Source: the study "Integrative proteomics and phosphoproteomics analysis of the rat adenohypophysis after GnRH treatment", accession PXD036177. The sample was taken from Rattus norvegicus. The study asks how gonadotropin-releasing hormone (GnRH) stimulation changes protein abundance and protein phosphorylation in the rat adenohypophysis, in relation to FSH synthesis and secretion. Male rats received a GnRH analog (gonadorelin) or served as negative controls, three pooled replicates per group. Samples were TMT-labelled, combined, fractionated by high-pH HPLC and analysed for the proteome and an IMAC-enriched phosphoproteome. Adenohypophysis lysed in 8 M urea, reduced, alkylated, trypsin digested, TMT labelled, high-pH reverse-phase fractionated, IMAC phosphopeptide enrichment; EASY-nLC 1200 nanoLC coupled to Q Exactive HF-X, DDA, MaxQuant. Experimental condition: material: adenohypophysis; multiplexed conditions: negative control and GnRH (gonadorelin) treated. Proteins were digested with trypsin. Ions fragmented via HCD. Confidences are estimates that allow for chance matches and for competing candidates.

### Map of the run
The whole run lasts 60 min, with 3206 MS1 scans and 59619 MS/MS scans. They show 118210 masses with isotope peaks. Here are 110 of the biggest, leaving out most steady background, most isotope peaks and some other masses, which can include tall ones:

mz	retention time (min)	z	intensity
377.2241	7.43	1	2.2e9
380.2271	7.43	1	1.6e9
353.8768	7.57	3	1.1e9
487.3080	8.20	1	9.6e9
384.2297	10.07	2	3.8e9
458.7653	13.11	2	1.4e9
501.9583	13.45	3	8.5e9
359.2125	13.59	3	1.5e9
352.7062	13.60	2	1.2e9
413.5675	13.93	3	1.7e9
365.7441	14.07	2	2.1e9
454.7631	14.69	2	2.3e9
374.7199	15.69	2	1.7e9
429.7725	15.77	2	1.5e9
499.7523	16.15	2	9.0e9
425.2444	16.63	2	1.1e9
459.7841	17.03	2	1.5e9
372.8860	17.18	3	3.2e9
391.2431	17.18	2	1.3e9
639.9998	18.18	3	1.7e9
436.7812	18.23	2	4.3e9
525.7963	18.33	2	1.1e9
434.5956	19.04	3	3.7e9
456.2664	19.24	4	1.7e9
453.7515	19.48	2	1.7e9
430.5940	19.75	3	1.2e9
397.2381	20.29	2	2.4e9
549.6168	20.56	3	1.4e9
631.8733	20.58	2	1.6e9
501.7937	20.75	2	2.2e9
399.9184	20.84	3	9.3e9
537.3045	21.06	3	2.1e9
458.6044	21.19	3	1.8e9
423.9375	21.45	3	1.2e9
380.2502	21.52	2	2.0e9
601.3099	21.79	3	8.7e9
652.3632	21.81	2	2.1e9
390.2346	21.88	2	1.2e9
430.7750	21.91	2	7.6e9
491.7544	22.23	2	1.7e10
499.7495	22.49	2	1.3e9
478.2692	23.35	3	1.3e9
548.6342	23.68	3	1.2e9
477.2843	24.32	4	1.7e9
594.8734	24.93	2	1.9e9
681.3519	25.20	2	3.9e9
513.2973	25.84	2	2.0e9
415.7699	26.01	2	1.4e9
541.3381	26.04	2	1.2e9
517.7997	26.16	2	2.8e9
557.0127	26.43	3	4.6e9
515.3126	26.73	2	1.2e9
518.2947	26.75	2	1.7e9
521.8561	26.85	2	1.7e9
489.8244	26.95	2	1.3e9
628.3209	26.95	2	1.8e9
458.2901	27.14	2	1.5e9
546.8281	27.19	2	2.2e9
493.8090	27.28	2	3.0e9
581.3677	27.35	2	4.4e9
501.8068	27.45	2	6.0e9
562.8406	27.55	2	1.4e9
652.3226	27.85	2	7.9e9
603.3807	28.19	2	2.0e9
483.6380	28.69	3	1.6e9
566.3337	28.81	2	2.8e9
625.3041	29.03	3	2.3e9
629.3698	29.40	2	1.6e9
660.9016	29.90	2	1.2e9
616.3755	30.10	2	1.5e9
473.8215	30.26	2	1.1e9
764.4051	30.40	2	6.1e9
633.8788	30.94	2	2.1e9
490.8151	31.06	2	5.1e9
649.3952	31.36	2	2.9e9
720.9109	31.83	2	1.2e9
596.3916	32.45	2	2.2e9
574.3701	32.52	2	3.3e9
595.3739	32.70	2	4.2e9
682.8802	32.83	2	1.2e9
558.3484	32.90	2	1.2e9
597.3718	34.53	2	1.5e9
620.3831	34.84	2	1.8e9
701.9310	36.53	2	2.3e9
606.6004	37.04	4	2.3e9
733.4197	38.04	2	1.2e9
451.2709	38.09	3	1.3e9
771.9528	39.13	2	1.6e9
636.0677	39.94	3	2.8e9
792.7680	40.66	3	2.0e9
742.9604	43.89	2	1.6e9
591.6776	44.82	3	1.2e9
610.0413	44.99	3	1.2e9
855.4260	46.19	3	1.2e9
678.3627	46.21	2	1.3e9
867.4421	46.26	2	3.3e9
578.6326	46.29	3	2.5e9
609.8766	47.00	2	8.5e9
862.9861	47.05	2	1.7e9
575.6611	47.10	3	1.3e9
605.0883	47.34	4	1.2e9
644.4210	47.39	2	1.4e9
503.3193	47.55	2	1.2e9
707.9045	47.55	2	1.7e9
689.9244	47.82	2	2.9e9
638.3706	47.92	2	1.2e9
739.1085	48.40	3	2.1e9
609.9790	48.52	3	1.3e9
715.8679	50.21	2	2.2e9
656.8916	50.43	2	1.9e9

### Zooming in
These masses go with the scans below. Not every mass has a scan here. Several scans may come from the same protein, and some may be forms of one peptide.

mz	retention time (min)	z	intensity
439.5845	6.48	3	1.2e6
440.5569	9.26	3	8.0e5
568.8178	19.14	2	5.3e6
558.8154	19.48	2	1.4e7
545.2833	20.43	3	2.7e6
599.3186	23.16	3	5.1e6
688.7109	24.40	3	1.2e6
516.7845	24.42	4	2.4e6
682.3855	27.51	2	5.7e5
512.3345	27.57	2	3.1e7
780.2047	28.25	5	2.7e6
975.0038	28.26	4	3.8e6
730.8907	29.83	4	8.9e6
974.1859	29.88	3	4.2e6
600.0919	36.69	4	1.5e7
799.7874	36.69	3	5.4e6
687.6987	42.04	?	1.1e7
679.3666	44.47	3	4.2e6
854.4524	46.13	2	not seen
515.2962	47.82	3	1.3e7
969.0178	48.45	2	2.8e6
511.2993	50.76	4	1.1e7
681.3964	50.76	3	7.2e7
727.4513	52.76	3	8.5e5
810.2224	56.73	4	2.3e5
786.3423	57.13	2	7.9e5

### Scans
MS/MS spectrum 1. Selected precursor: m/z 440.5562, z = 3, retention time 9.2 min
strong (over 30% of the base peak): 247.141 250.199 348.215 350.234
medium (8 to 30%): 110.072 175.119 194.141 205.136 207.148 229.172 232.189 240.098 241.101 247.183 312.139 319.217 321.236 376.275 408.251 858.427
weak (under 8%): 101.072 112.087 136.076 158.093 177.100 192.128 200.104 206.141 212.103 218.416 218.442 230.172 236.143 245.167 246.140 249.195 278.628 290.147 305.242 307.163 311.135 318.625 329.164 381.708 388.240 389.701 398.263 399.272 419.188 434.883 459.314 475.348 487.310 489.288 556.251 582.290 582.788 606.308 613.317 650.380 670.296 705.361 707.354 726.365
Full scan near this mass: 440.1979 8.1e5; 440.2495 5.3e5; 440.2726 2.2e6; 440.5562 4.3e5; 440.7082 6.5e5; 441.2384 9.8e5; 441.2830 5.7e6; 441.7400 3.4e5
Top hit: (+229.16)-TGVYNHEDR
Confidence in the match: 90%
Fragment annotation:
110.07	imm. H
112.09	imm. R-17
136.08	imm. Y
158.09	y1-17
175.12	y1
230.17	tag ion
278.63	y4^2
290.15	y2
388.24	b2
419.19	y3
434.88	precursor-17^3
459.31	a3
487.31	b3
556.25	y4
650.38	b4
670.30	y5

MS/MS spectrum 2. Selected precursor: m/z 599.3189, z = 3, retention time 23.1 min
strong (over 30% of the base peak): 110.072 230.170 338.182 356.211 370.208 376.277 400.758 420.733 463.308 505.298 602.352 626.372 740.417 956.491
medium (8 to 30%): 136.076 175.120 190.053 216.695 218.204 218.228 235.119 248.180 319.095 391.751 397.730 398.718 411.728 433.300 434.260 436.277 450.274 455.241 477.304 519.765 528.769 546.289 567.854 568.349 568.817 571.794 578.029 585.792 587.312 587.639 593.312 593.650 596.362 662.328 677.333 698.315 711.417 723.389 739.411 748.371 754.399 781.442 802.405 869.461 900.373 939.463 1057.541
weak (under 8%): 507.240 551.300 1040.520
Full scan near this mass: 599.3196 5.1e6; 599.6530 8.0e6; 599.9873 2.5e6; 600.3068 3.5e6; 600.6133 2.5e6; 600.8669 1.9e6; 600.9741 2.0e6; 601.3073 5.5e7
Top hit: (+229.16)-FGAPHTSENYSK(+229.16)
Confidence in the match: 99%
Fragment annotation:
110.07	imm. H
136.08	imm. Y
230.17	tag ion
235.12	int. PH
370.21	b5^2
376.28	y1
411.73	b6-18^2
420.73	b6^2
434.26	b2
455.24	b7-18^2
463.31	y2
477.30	a3
505.30	b3
519.77	b8-18^2
528.77	b8^2
585.79	b9^2
593.31	precursor-18^3
593.65	precursor-18^3+i
602.35	b4
626.37	y3
711.42	a5
723.39	y4-17
739.41	b5
740.42	y4
869.46	y5
939.46	y6-17
956.49	y6
1040.52	y7-17
1057.54	y7

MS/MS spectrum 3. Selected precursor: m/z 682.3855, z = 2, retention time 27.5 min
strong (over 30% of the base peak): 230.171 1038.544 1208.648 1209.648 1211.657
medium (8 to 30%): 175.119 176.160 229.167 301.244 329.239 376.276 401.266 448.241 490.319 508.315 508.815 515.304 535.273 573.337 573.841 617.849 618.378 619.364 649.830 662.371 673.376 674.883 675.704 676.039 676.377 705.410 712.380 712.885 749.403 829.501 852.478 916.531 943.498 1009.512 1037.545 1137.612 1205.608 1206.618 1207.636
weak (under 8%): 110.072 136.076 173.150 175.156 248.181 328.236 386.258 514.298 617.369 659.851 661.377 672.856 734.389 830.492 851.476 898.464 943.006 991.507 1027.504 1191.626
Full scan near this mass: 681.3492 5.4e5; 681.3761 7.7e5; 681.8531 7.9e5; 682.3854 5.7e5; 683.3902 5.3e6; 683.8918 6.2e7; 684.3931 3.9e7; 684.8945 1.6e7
Top hit: (+229.16)-W(+31.99)SPLENK(+229.16)
Confidence in the match: 40%
Fragment annotation:
230.17	tag ion
376.28	y1
448.24	b1
490.32	y2
535.27	b2
619.36	y3
673.38	precursor-18^2
829.50	y5
916.53	y6

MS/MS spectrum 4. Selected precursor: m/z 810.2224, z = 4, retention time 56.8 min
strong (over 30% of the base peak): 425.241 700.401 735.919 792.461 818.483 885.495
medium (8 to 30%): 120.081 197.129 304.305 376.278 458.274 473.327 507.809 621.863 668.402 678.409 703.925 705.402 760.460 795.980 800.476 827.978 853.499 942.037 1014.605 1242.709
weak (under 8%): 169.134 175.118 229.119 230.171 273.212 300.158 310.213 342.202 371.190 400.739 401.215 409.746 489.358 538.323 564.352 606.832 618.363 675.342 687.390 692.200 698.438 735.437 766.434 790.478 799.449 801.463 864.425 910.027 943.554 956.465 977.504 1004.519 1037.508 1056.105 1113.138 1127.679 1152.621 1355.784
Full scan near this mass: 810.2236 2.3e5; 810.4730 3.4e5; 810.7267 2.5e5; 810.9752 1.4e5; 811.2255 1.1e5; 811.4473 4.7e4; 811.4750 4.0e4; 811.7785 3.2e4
Top hit: (+229.16)-SISTSLPVLDLIDAIAPNAVRPEM(+15.99)IK(+229.16)
Confidence in the match: 99%
Fragment annotation:
169.13	int. PV-28
197.13	int. PV
229.12	int. LD
230.17	tag ion
300.16	int. IDA
310.21	int. LPV
342.20	int. LDL
371.19	int. DAIA
376.28	y1
425.24	int. PVLD
489.36	y2
538.32	int. PVLDL
618.36	b4
668.40	y10-64^2
687.39	b5-18
700.40	y10^2
703.93	y11-64^2
705.40	b5
735.92	y11^2
760.46	y12-64^2
792.46	y12^2
795.98	y13-64^2
800.48	b6-18
818.48	b6
827.98	y13^2
853.50	y14-64^2
885.50	y14^2
942.04	y15^2
1014.61	b8
1056.11	y17^2
1127.68	b9
1242.71	b10
1355.78	b11

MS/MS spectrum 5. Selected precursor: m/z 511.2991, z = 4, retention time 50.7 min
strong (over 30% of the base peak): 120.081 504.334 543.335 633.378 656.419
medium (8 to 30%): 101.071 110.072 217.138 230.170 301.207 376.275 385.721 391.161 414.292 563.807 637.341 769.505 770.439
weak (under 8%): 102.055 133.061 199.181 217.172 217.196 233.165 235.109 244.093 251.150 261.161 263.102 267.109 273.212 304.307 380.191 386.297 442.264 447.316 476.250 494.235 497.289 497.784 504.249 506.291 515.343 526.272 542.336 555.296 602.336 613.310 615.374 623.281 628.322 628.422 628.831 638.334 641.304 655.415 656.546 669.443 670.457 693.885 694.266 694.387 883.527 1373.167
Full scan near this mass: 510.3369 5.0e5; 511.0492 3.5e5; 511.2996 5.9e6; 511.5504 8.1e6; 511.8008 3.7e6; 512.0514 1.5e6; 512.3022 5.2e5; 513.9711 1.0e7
Top hit: (+229.16)-ALELLFDQLHEGAK(+229.16)
Confidence in the match: 99%
Fragment annotation:
101.07	imm. Q
102.06	imm. E
110.07	imm. H
120.08	imm. F
230.17	tag ion
233.17	int. LF-28
235.11	int. FD-28
244.09	int. DQ
251.15	int. LH
261.16	int. LF
263.10	int. FD
267.11	int. HE
273.21	a1
301.21	b1
376.28	y1
380.19	int. LHE
385.72	y5^2
386.30	a2
391.16	int. FDQ
414.29	b2
442.26	y6^2
447.32	y2
494.24	int. DQLH
497.29	y7-18^2
497.78	y7-17^2
504.25	int. LFDQ
504.33	y3
506.29	y7^2
515.34	a3
543.34	b3
555.30	y8-17^2
563.81	y8^2
615.37	y4-18
628.42	a4
628.83	y9-17^2
633.38	y4
637.34	y9^2
656.42	b4
693.89	y10^2
694.39	y10^2+i
769.51	b5
770.44	y5
883.53	y6

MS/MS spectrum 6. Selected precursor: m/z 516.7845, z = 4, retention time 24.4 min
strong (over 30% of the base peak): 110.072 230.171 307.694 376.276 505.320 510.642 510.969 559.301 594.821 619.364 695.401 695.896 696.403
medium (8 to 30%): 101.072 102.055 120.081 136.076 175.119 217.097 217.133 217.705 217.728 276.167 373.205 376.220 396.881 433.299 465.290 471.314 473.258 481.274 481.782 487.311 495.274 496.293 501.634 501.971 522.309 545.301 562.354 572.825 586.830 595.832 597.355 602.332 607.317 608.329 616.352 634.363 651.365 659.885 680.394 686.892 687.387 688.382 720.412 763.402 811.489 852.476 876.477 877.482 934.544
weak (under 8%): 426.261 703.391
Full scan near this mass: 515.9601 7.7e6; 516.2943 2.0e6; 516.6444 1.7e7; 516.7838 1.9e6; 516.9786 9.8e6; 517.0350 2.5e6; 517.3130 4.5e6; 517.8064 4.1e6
Top hit: (+229.16)-ATLEHAHQALEEEK(+229.16)
Confidence in the match: 99%
Fragment annotation:
101.07	imm. Q
102.06	imm. E
110.07	imm. H
230.17	tag ion
373.21	b8^3
376.28	y1
396.88	b9^3
487.31	y2-18
495.27	b7^2
505.32	y2
559.30	b8^2
594.82	b9^2
616.35	y3-18
634.36	y3
651.37	b10^2
763.40	y4
852.48	b6
876.48	y5

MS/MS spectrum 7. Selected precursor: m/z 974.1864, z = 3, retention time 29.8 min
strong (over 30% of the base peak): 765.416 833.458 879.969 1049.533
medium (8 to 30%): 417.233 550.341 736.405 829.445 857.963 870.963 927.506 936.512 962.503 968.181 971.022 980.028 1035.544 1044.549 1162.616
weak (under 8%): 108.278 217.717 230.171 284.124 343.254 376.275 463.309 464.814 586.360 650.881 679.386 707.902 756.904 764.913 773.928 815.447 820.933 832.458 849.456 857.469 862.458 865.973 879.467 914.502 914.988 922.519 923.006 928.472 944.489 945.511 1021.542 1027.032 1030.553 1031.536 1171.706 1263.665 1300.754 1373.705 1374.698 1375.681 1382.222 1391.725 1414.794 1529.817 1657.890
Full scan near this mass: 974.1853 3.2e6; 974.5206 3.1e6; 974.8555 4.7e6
Top hit: (+229.16)-IK(+229.16)VENEENDQTLSEPGESSK(+229.16)
Confidence in the match: 99%
Fragment annotation:
230.17	tag ion
284.12	int. EPG
343.25	b1
376.28	y1
417.23	y6^2
463.31	y2
464.81	b4^2
550.34	y3
586.36	b6^2
650.88	b7^2
679.39	y4
707.90	b8^2
736.41	y5
756.90	b9-17^2
765.42	b9^2
815.45	y6-18
820.93	b10-17^2
829.45	b10^2
833.46	y6
870.96	b11-18^2
879.97	b11^2
927.51	b12-18^2
936.51	b12^2
944.49	y7-18
962.50	y7
968.18	precursor-18^3
971.02	b13-18^2
980.03	b13^2
1035.54	b14-18^2
1044.55	b14^2
1049.53	y8
1162.62	y9
1171.71	b6
1263.67	y10
1300.75	b7
1373.71	y11-18
1374.70	y11-17
1391.73	y11
1414.79	b8
1529.82	b9
1657.89	b10

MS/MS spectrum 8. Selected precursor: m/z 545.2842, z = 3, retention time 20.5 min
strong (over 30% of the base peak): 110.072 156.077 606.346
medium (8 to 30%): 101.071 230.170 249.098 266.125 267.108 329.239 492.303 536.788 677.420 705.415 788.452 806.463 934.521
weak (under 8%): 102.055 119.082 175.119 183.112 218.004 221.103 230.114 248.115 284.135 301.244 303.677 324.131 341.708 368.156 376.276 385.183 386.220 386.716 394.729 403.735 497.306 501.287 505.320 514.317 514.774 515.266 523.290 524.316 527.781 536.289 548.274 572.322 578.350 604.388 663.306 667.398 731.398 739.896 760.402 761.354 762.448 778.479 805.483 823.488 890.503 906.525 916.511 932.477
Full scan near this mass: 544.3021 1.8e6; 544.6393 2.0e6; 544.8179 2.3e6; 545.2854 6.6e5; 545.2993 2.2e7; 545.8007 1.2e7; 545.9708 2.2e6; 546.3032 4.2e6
Top hit: (+229.16)-VANVSAAEDSASQR
Confidence in the match: 90%
Fragment annotation:
101.07	imm. Q
102.06	imm. E
175.12	y1
230.17	tag ion
301.24	a1
329.24	b1
514.32	b3
548.27	y5
663.31	y6

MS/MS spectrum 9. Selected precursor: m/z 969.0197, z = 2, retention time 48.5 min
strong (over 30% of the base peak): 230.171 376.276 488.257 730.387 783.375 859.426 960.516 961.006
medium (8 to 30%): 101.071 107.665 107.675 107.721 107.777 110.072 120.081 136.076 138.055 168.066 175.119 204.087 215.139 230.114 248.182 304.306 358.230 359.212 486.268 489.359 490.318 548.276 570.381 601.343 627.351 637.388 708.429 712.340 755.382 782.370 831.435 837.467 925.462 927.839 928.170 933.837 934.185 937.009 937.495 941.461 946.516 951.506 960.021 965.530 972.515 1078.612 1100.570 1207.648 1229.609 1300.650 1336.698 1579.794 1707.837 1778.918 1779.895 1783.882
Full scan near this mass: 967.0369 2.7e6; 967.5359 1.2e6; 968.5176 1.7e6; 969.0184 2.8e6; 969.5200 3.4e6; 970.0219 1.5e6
Top hit: (+229.16)-EELEELQEAFNK(+229.16)
Confidence in the match: 99%
Fragment annotation:
101.07	imm. Q
120.08	imm. F
230.17	tag ion
359.21	b1
376.28	y1
488.26	b2
490.32	y2
601.34	b3
637.39	y3
708.43	y4
730.39	b4
831.44	a5
837.47	y5
859.43	b5
960.02	precursor-18^2
960.52	precursor-17^2
965.53	y6
972.52	b6
1078.61	y7
1100.57	b7
1207.65	y8
1229.61	b8
1300.65	b9
1336.70	y9

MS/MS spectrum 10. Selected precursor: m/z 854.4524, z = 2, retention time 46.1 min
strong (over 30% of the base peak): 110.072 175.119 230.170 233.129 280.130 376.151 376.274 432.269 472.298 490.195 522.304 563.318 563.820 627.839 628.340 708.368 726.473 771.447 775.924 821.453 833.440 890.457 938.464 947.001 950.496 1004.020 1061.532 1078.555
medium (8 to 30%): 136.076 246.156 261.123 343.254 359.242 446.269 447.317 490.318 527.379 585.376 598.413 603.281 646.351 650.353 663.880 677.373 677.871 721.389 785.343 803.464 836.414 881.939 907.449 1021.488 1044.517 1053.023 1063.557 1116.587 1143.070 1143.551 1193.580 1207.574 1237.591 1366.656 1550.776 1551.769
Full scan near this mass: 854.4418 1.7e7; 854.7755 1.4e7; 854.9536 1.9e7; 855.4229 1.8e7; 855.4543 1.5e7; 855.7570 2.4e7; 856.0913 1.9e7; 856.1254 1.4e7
Top hit: no confident match
Some peaks fit a peptide that may have been co-isolated: (+229.16)-ALIAQHFDEVWNADAC(+57.02)NK(+229.16) (3+), giving y1 376.27, y2 490.32, b3 527.38, b4 598.41, y3 650.35, y4 721.39, b5 726.47, y5 836.41, y6 907.45, y7 1021.49, y8 1207.57

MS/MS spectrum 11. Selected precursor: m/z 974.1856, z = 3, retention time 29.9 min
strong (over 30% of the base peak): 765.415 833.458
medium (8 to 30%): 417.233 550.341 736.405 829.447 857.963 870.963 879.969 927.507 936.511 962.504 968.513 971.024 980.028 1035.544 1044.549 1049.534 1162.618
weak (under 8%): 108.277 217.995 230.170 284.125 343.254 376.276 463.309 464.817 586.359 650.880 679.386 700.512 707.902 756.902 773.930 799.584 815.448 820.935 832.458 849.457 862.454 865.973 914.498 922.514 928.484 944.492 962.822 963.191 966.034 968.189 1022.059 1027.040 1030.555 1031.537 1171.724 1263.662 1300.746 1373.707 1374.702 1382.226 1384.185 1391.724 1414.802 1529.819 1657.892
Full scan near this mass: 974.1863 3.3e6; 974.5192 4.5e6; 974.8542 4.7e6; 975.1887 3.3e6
Same precursor as scan 7 and at about the same time. Shared peaks include scan 7's y5, y6, y6^2, y7, y8, y9, y10 and y11.
Top hit: (+229.16)-IK(+229.16)VENEENDQTLSEPGESSK(+229.16)
Confidence in the match: 99%
Fragment annotation:
230.17	tag ion
284.13	int. EPG
343.25	b1
376.28	y1
417.23	y6^2
463.31	y2
464.82	b4^2
550.34	y3
586.36	b6^2
650.88	b7^2
679.39	y4
700.51	b2
707.90	b8^2
736.41	y5
756.90	b9-17^2
765.42	b9^2
799.58	b3
815.45	y6-18
820.94	b10-17^2
829.45	b10^2
833.46	y6
870.96	b11-18^2
879.97	b11^2
927.51	b12-18^2
936.51	b12^2
944.49	y7-18
962.50	y7
968.19	precursor-18^3
968.51	precursor-17^3
971.02	b13-18^2
980.03	b13^2
1035.54	b14-18^2
1044.55	b14^2
1049.53	y8
1162.62	y9
1263.66	y10
1300.75	b7
1373.71	y11-18
1374.70	y11-17
1391.72	y11
1414.80	b8
1529.82	b9
1657.89	b10

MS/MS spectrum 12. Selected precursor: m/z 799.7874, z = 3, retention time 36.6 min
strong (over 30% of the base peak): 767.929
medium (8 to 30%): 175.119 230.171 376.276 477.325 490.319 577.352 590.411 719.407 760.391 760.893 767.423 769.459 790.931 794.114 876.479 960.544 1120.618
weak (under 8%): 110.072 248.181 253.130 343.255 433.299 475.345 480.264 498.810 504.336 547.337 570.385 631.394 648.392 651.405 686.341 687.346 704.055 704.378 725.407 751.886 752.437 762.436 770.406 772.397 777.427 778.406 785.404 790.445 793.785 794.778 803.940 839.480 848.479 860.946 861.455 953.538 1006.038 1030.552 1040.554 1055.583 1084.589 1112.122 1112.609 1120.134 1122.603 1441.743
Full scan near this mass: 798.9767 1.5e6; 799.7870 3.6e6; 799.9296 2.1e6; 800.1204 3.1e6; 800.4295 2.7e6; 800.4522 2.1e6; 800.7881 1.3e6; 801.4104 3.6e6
Top hit: (+229.16)-K(+229.16)EEDC(+57.02)K(+229.16)EYVAAVLR
Confidence in the match: 90%
Fragment annotation:
175.12	y1
230.17	tag ion
719.41	y10^2
793.79	precursor-18^3
794.11	precursor-17^3
803.94	b7^2
876.48	b8-18^2
960.54	b4
1006.04	b11^2
1055.58	b12^2
1112.12	b13^2

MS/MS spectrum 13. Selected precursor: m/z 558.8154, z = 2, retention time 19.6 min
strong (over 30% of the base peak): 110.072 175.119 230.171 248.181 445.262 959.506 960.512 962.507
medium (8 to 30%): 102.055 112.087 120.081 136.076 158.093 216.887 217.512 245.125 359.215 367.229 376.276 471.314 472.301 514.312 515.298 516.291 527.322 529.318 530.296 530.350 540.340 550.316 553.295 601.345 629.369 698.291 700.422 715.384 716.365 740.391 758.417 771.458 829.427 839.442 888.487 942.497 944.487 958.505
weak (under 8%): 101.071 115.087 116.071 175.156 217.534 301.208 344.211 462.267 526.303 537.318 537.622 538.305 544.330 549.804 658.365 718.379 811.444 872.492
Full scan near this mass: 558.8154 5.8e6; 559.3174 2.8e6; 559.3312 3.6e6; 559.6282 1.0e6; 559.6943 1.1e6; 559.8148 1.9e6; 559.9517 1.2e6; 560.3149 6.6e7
Top hit: (+229.16)-ELENNIR
Confidence in the match: 95%
Fragment annotation:
102.06	imm. E
112.09	imm. R-17
158.09	y1-17
175.12	y1
230.17	tag ion
359.22	b1
472.30	b2
516.29	y4
549.80	precursor-18^2
601.35	b3
715.38	b4
758.42	y6
829.43	b5

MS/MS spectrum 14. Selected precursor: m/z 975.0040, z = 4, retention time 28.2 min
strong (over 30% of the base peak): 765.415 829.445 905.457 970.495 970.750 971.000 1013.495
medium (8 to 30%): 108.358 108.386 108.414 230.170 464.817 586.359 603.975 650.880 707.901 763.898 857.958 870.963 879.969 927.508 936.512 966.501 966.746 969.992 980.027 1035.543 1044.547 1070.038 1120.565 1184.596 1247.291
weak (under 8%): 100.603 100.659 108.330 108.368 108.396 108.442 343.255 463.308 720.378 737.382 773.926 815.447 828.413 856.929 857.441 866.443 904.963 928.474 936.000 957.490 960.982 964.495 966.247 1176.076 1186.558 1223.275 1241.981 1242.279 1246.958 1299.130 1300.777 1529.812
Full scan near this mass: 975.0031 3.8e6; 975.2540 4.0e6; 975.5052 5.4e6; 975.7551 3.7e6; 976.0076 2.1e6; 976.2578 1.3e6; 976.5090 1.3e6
Against scan 7, this peptide measures about 976.45 Da heavier. Recurring here: that scan's b9, b9^2, b10^2, b11^2, b12^2, b13^2, b14^2 and y2. Shifted by that mass, divided by the ion's charge: scan 7's y6^2 to 905.46 (y12^2 here).
Top hit: (+229.16)-IK(+229.16)VENEENDQTLSEPGESSK(+229.16)EENC(+57.02)SK(+229.16)
Confidence in the match: 99%
Fragment annotation:
230.17	tag ion
343.26	b1
463.31	y2
464.82	b4^2
586.36	b6^2
603.98	y12^3
650.88	b7^2
707.90	b8^2
720.38	y8^2
737.38	y4
763.90	y9^2
765.42	b9^2
815.45	int. PGESSK(+229.16)
828.41	y10^2
829.45	b10^2
856.93	y11^2
870.96	b11-18^2
879.97	b11^2
905.46	y12^2
927.51	b12-18^2
936.51	b12^2
960.98	y13-18^2
970.50	precursor-18^4
970.75	precursor-17^4
971.00	precursor-17^4+i
980.03	b13^2
1013.50	y14^2
1035.54	b14-18^2
1044.55	b14^2
1070.04	y15^2
1120.57	y16^2
1176.08	y17-17^2
1184.60	y17^2
1299.13	y19^2
1529.81	b9

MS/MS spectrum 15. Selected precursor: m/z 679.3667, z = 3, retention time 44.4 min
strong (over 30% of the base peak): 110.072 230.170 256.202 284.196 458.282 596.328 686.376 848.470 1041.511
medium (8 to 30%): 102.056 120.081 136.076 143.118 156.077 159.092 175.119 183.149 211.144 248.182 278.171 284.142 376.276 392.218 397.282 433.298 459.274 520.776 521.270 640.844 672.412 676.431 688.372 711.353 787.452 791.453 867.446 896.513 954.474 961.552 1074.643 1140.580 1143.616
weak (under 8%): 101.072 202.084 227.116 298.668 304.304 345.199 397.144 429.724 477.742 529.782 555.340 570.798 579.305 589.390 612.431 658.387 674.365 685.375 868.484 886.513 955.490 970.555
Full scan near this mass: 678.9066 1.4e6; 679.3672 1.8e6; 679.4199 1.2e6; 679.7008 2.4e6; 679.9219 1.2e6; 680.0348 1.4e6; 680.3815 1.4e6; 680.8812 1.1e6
Top hit: (+229.16)-DIPMPLVSSGVDHGNLR
Confidence in the match: 99%
Fragment annotation:
110.07	imm. H
175.12	y1
230.17	tag ion
298.67	y5^2
345.20	b1
458.28	b2
459.27	y4
477.74	y9^2
555.34	b3
570.80	y11^2
579.31	y5-17
596.33	y5
686.38	b4
711.35	y6
867.45	y8
896.51	b6
954.47	y9
1041.51	y10
1140.58	y11

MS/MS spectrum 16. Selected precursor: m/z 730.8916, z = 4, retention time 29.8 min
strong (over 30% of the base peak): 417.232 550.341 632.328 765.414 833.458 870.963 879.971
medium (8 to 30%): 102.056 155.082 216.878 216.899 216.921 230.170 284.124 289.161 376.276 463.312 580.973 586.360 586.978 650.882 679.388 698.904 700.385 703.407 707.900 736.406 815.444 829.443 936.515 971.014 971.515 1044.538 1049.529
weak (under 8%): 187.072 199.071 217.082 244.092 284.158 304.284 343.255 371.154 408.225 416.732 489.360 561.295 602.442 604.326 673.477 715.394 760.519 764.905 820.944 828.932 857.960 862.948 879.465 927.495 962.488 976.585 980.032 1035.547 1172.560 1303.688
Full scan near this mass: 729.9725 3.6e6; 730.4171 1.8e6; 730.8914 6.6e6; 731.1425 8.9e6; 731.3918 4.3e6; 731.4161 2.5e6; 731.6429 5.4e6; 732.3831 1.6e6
Same neutral mass as scan 7, at another charge and at about the same time. Recurring here: scan 7's y2, y3, y4, y5, y6, y6^2, y7 and y8.
Top hit: (+229.16)-IK(+229.16)VENEENDQTLSEPGESSK(+229.16)
Confidence in the match: 99%
Fragment annotation:
102.06	imm. E
155.08	int. PG
187.07	int. GE
199.07	int. SE-18
217.08	int. SE
230.17	tag ion
244.09	int. EN
284.12	int. EPG
343.26	b1
371.15	int. SEPG
376.28	y1
408.23	y6-18^2
417.23	y6^2
463.31	y2
550.34	y3
586.36	b6^2
632.33	y10^2
650.88	b7^2
679.39	y4
698.90	b8-18^2
707.90	b8^2
736.41	y5
765.41	b9^2
815.44	y6-18
820.94	b10-17^2
829.44	b10^2
833.46	y6
870.96	b11-18^2
879.97	b11^2
927.50	b12-18^2
936.52	b12^2
962.49	y7
971.01	b13-18^2
971.52	b13-17^2
980.03	b13^2
1035.55	b14-18^2
1044.54	b14^2
1049.53	y8

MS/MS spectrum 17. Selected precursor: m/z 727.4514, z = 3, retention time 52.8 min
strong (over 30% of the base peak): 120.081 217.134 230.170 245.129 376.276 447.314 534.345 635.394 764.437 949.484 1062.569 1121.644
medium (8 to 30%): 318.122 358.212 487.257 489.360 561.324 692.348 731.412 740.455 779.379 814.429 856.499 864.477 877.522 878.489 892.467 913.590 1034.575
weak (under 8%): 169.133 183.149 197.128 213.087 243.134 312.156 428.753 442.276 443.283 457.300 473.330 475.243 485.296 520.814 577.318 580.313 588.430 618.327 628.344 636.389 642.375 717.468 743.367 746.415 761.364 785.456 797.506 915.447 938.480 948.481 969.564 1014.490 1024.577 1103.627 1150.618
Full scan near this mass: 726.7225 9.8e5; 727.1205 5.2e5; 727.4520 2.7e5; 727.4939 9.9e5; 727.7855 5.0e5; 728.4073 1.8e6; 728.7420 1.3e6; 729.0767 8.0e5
Top hit: (+229.16)-IIAEEAIAAGVPVEVLK(+229.16)
Confidence in the match: 99%
Fragment annotation:
230.17	tag ion
376.28	y1
457.30	y6^2
489.36	y2
588.43	y3
717.47	y4
785.46	b5
856.50	b6
913.59	y6
Looks chimeric with: (+229.16)-EFADSLGIPFLETSAK(+229.16) (3+), giving y2 447.31, y3 534.35, b3 577.32, y4 635.39, b4 692.35, y5 764.44, b5 779.38, y6 877.52, b6 892.47, b7 949.48, b8 1062.57, y8 1121.64

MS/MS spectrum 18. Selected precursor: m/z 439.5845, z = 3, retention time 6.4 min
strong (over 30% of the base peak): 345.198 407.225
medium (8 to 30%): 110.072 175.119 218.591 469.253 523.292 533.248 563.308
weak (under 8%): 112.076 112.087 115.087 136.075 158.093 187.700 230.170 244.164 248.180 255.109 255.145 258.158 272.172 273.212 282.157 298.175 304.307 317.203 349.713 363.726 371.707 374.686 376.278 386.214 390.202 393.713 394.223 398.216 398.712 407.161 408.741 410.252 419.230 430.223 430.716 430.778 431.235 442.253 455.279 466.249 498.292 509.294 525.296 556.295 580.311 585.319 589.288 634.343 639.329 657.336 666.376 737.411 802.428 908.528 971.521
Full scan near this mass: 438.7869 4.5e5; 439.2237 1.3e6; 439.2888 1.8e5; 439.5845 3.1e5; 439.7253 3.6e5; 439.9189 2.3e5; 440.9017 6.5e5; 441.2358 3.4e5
Top hit: (+229.16)-ERPAAPGHPR
Confidence in the match: 99%
Fragment annotation:
110.07	imm. H
112.09	imm. R-17
158.09	y1-17
175.12	y1
230.17	tag ion
255.15	y2-17
258.16	b2^2
272.17	y2
282.16	y5^2
298.18	b3-17^2
466.25	y4
498.29	b2-17
523.29	b8^2
563.31	y5
634.34	y6
666.38	b4-17
737.41	b5-17
802.43	y8
908.53	b7

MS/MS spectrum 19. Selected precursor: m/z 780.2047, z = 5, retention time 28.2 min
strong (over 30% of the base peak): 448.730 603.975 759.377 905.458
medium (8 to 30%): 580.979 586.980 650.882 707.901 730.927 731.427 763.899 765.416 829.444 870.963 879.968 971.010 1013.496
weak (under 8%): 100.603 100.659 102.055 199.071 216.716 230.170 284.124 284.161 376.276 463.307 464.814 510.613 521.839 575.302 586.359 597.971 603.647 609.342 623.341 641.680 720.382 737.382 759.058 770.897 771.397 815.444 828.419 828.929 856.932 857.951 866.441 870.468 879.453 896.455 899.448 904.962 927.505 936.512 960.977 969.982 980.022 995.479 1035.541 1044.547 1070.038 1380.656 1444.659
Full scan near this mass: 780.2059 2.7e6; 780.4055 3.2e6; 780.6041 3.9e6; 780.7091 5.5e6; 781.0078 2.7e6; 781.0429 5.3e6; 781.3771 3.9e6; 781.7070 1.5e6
The same neutral mass as scan 14, at another charge and at about the same time. Shared peaks include that scan's y8^2, y9^2, y10^2, y11^2, y12^2, y12^3, y14^2 and y15^2.
Top hit: (+229.16)-IK(+229.16)VENEENDQTLSEPGESSK(+229.16)EENC(+57.02)SK(+229.16)
Confidence in the match: 99%
Fragment annotation:
102.06	imm. E
230.17	tag ion
284.12	int. EPG
376.28	y1
463.31	y2
464.81	b4^2
521.84	b5^2
586.36	b6^2
603.98	y12^3
623.34	y3
650.88	b7^2
707.90	b8^2
720.38	y8^2
737.38	y4
763.90	y9^2
765.42	b9^2
815.44	int. PGESSK(+229.16)
828.42	y10^2
829.44	b10^2
856.93	y11^2
870.96	b11-18^2
879.97	b11^2
896.46	y12-18^2
905.46	y12^2
927.51	b12-18^2
936.51	b12^2
960.98	y13-18^2
969.98	y13^2
980.02	b13^2
1013.50	y14^2
1035.54	b14-18^2
1044.55	b14^2
1070.04	y15^2

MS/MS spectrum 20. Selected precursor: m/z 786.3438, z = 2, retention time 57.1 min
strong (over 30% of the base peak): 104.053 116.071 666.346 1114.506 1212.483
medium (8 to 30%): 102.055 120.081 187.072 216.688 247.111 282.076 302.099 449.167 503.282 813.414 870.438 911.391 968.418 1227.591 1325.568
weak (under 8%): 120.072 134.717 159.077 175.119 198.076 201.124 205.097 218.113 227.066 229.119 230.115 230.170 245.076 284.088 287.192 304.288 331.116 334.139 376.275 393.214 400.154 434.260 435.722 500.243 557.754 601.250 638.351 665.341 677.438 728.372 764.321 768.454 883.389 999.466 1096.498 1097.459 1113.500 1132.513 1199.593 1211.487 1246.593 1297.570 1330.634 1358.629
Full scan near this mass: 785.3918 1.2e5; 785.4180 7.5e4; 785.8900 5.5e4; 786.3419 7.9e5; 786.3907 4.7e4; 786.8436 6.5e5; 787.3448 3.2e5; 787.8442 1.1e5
Top hit: (+229.16)-GFS(+79.97)YFGEDLMP
Confidence in the match: 99%
Fragment annotation:
102.06	imm. E
104.05	imm. M
116.07	y1
120.08	imm. F
159.08	int. GE-28
187.07	int. GE
201.12	int. DL-28
205.10	int. FG
227.07	int. ED-18
229.12	int. DL
230.17	tag ion
245.08	int. ED
247.11	y2
284.09	int. GED-18
287.19	b1
302.10	int. GED
334.14	int. FGE
434.26	b2
449.17	int. FGED
503.28	b3-98
666.35	b4-98
764.32	b4
813.41	b5-98
870.44	b6-98
911.39	b5
968.42	b6
1097.46	b7
1114.51	b8-98
1212.48	b8
1227.59	b9-98
1297.57	a9
1325.57	b9
1358.63	b10-98

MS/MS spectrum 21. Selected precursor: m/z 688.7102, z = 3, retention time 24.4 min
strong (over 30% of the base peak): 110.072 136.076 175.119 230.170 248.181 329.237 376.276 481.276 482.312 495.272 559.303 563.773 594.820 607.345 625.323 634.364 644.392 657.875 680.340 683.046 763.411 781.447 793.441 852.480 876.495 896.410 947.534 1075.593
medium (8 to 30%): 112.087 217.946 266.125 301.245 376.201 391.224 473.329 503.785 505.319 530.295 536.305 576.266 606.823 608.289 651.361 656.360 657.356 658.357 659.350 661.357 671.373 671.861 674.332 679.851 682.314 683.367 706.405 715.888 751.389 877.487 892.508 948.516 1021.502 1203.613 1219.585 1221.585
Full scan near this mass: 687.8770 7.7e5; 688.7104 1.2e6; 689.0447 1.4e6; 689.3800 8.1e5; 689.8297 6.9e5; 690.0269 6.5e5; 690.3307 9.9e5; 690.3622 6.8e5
The same neutral mass as scan 6, in a different charge state and at about the same time. Shared peaks include that scan's b8^2, b9^2, b10^2, y1, y2, y3, y4 and y5.
Top hit: (+229.16)-ATLEHAHQALEEEK(+229.16)
Confidence in the match: 99%
Fragment annotation:
110.07	imm. H
230.17	tag ion
376.28	y1
391.22	b5^2
495.27	b7^2
505.32	y2
559.30	b8^2
594.82	b9^2
606.82	y8^2
634.36	y3
644.39	b4
651.36	b10^2
683.05	precursor-17^3
715.89	b11^2
763.41	y4
781.45	b5
852.48	b6
876.50	y5
947.53	y6
1075.59	y7

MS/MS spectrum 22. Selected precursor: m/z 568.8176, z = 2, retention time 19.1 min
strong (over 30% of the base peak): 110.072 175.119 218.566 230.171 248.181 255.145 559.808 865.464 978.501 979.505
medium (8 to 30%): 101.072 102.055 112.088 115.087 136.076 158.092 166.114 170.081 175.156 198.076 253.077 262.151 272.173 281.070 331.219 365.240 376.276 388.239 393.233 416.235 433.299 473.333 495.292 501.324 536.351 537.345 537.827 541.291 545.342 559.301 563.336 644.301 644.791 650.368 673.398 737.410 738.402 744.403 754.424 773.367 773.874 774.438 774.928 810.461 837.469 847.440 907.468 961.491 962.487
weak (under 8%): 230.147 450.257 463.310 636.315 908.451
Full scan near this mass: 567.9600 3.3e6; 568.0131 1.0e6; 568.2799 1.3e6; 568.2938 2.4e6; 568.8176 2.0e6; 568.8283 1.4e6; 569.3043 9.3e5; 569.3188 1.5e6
Top hit: (+229.16)-YGLSSQPR
Confidence in the match: 99%
Fragment annotation:
101.07	imm. Q
112.09	imm. R-17
136.08	imm. Y
158.09	y1-17
175.12	y1
230.17	tag ion
255.15	y2-17
272.17	y2
365.24	a1
393.23	b1
450.26	b2
559.81	precursor-18^2
563.34	b3
650.37	b4
737.41	b5
744.40	y7
837.47	a6
847.44	b6-18
865.46	b6

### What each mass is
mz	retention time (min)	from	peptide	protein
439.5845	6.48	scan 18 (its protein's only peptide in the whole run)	(+229.16)-ERPAAPGHPR	Ubtd1 (rests on one peptide)
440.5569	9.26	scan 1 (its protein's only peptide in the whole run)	(+229.16)-TGVYNHEDR	Cep120 (rests on one peptide)
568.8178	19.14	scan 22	(+229.16)-YGLSSQPR	Elp3
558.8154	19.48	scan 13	(+229.16)-ELENNIR	Prkce
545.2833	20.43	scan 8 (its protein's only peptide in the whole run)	(+229.16)-VANVSAAEDSASQR	Ddx56 (rests on one peptide)
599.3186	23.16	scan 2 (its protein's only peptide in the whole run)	(+229.16)-FGAPHTSENYSK(+229.16)	Ppp6r2 (rests on one peptide)
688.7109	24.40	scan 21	(+229.16)-ATLEHAHQALEEEK(+229.16)	Gucy1a1
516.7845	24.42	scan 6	(+229.16)-ATLEHAHQALEEEK(+229.16)	Gucy1a1
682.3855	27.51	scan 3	(+229.16)-W(+31.99)SPLENK(+229.16) (only a guess)	Arpc1a, if the peptide is right
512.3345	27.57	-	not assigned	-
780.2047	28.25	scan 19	(+229.16)-IK(+229.16)VENEENDQTLSEPGESSK(+229.16)EENC(+57.02)SK(+229.16)	Sfr1
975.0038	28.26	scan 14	(+229.16)-IK(+229.16)VENEENDQTLSEPGESSK(+229.16)EENC(+57.02)SK(+229.16)	Sfr1
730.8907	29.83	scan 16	(+229.16)-IK(+229.16)VENEENDQTLSEPGESSK(+229.16)	Sfr1
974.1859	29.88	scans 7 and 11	(+229.16)-IK(+229.16)VENEENDQTLSEPGESSK(+229.16)	Sfr1
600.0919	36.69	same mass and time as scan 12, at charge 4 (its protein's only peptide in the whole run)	(+229.16)-K(+229.16)EEDC(+57.02)K(+229.16)EYVAAVLR	Vps11 (rests on one peptide)
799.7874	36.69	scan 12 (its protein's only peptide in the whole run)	(+229.16)-K(+229.16)EEDC(+57.02)K(+229.16)EYVAAVLR	Vps11 (rests on one peptide)
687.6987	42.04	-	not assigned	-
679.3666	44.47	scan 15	(+229.16)-DIPMPLVSSGVDHGNLR	Elp3
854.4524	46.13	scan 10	not assigned	-
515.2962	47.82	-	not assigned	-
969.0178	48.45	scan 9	(+229.16)-EELEELQEAFNK(+229.16)	Pls1
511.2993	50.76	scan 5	(+229.16)-ALELLFDQLHEGAK(+229.16)	Pcmt1
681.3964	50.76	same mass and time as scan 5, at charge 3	(+229.16)-ALELLFDQLHEGAK(+229.16)	Pcmt1
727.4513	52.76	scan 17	(+229.16)-IIAEEAIAAGVPVEVLK(+229.16)	Gucy1a1
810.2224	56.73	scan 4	(+229.16)-SISTSLPVLDLIDAIAPNAVRPEM(+15.99)IK(+229.16)	Pls1
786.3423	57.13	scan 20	(+229.16)-GFS(+79.97)YFGEDLMP	Prkce

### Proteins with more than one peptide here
- Scans 4 and 9: 2 peptides of Plastin 1 (Pls1, A0A0G2QC04). These scans cover residues 11-22 and 554-579 of its 637 residues.
- Scans 6, 17 and 21: 2 peptides of Guanylate cyclase soluble subunit alpha-1 (Gucy1a1, P19686). These scans cover residues 116-132 and 433-446 of its 690 residues.
- Scans 7, 11, 14, 16 and 19: 2 peptides of Swi5-dependent recombination DNA repair protein 1 homolog (Sfr1, Q6TXG9). These scans cover residues 83-108 of its 251 residues.
- Scans 13 and 20: 2 peptides of Protein kinase C epsilon type (Prkce, P09216). These scans cover residues 358-364 and 727-737 of its 737 residues.
- Scans 15 and 22: 2 peptides of Elongator complex protein 3 (Elp3, D4ACM1). These scans cover residues 56-63 and 375-391 of its 554 residues.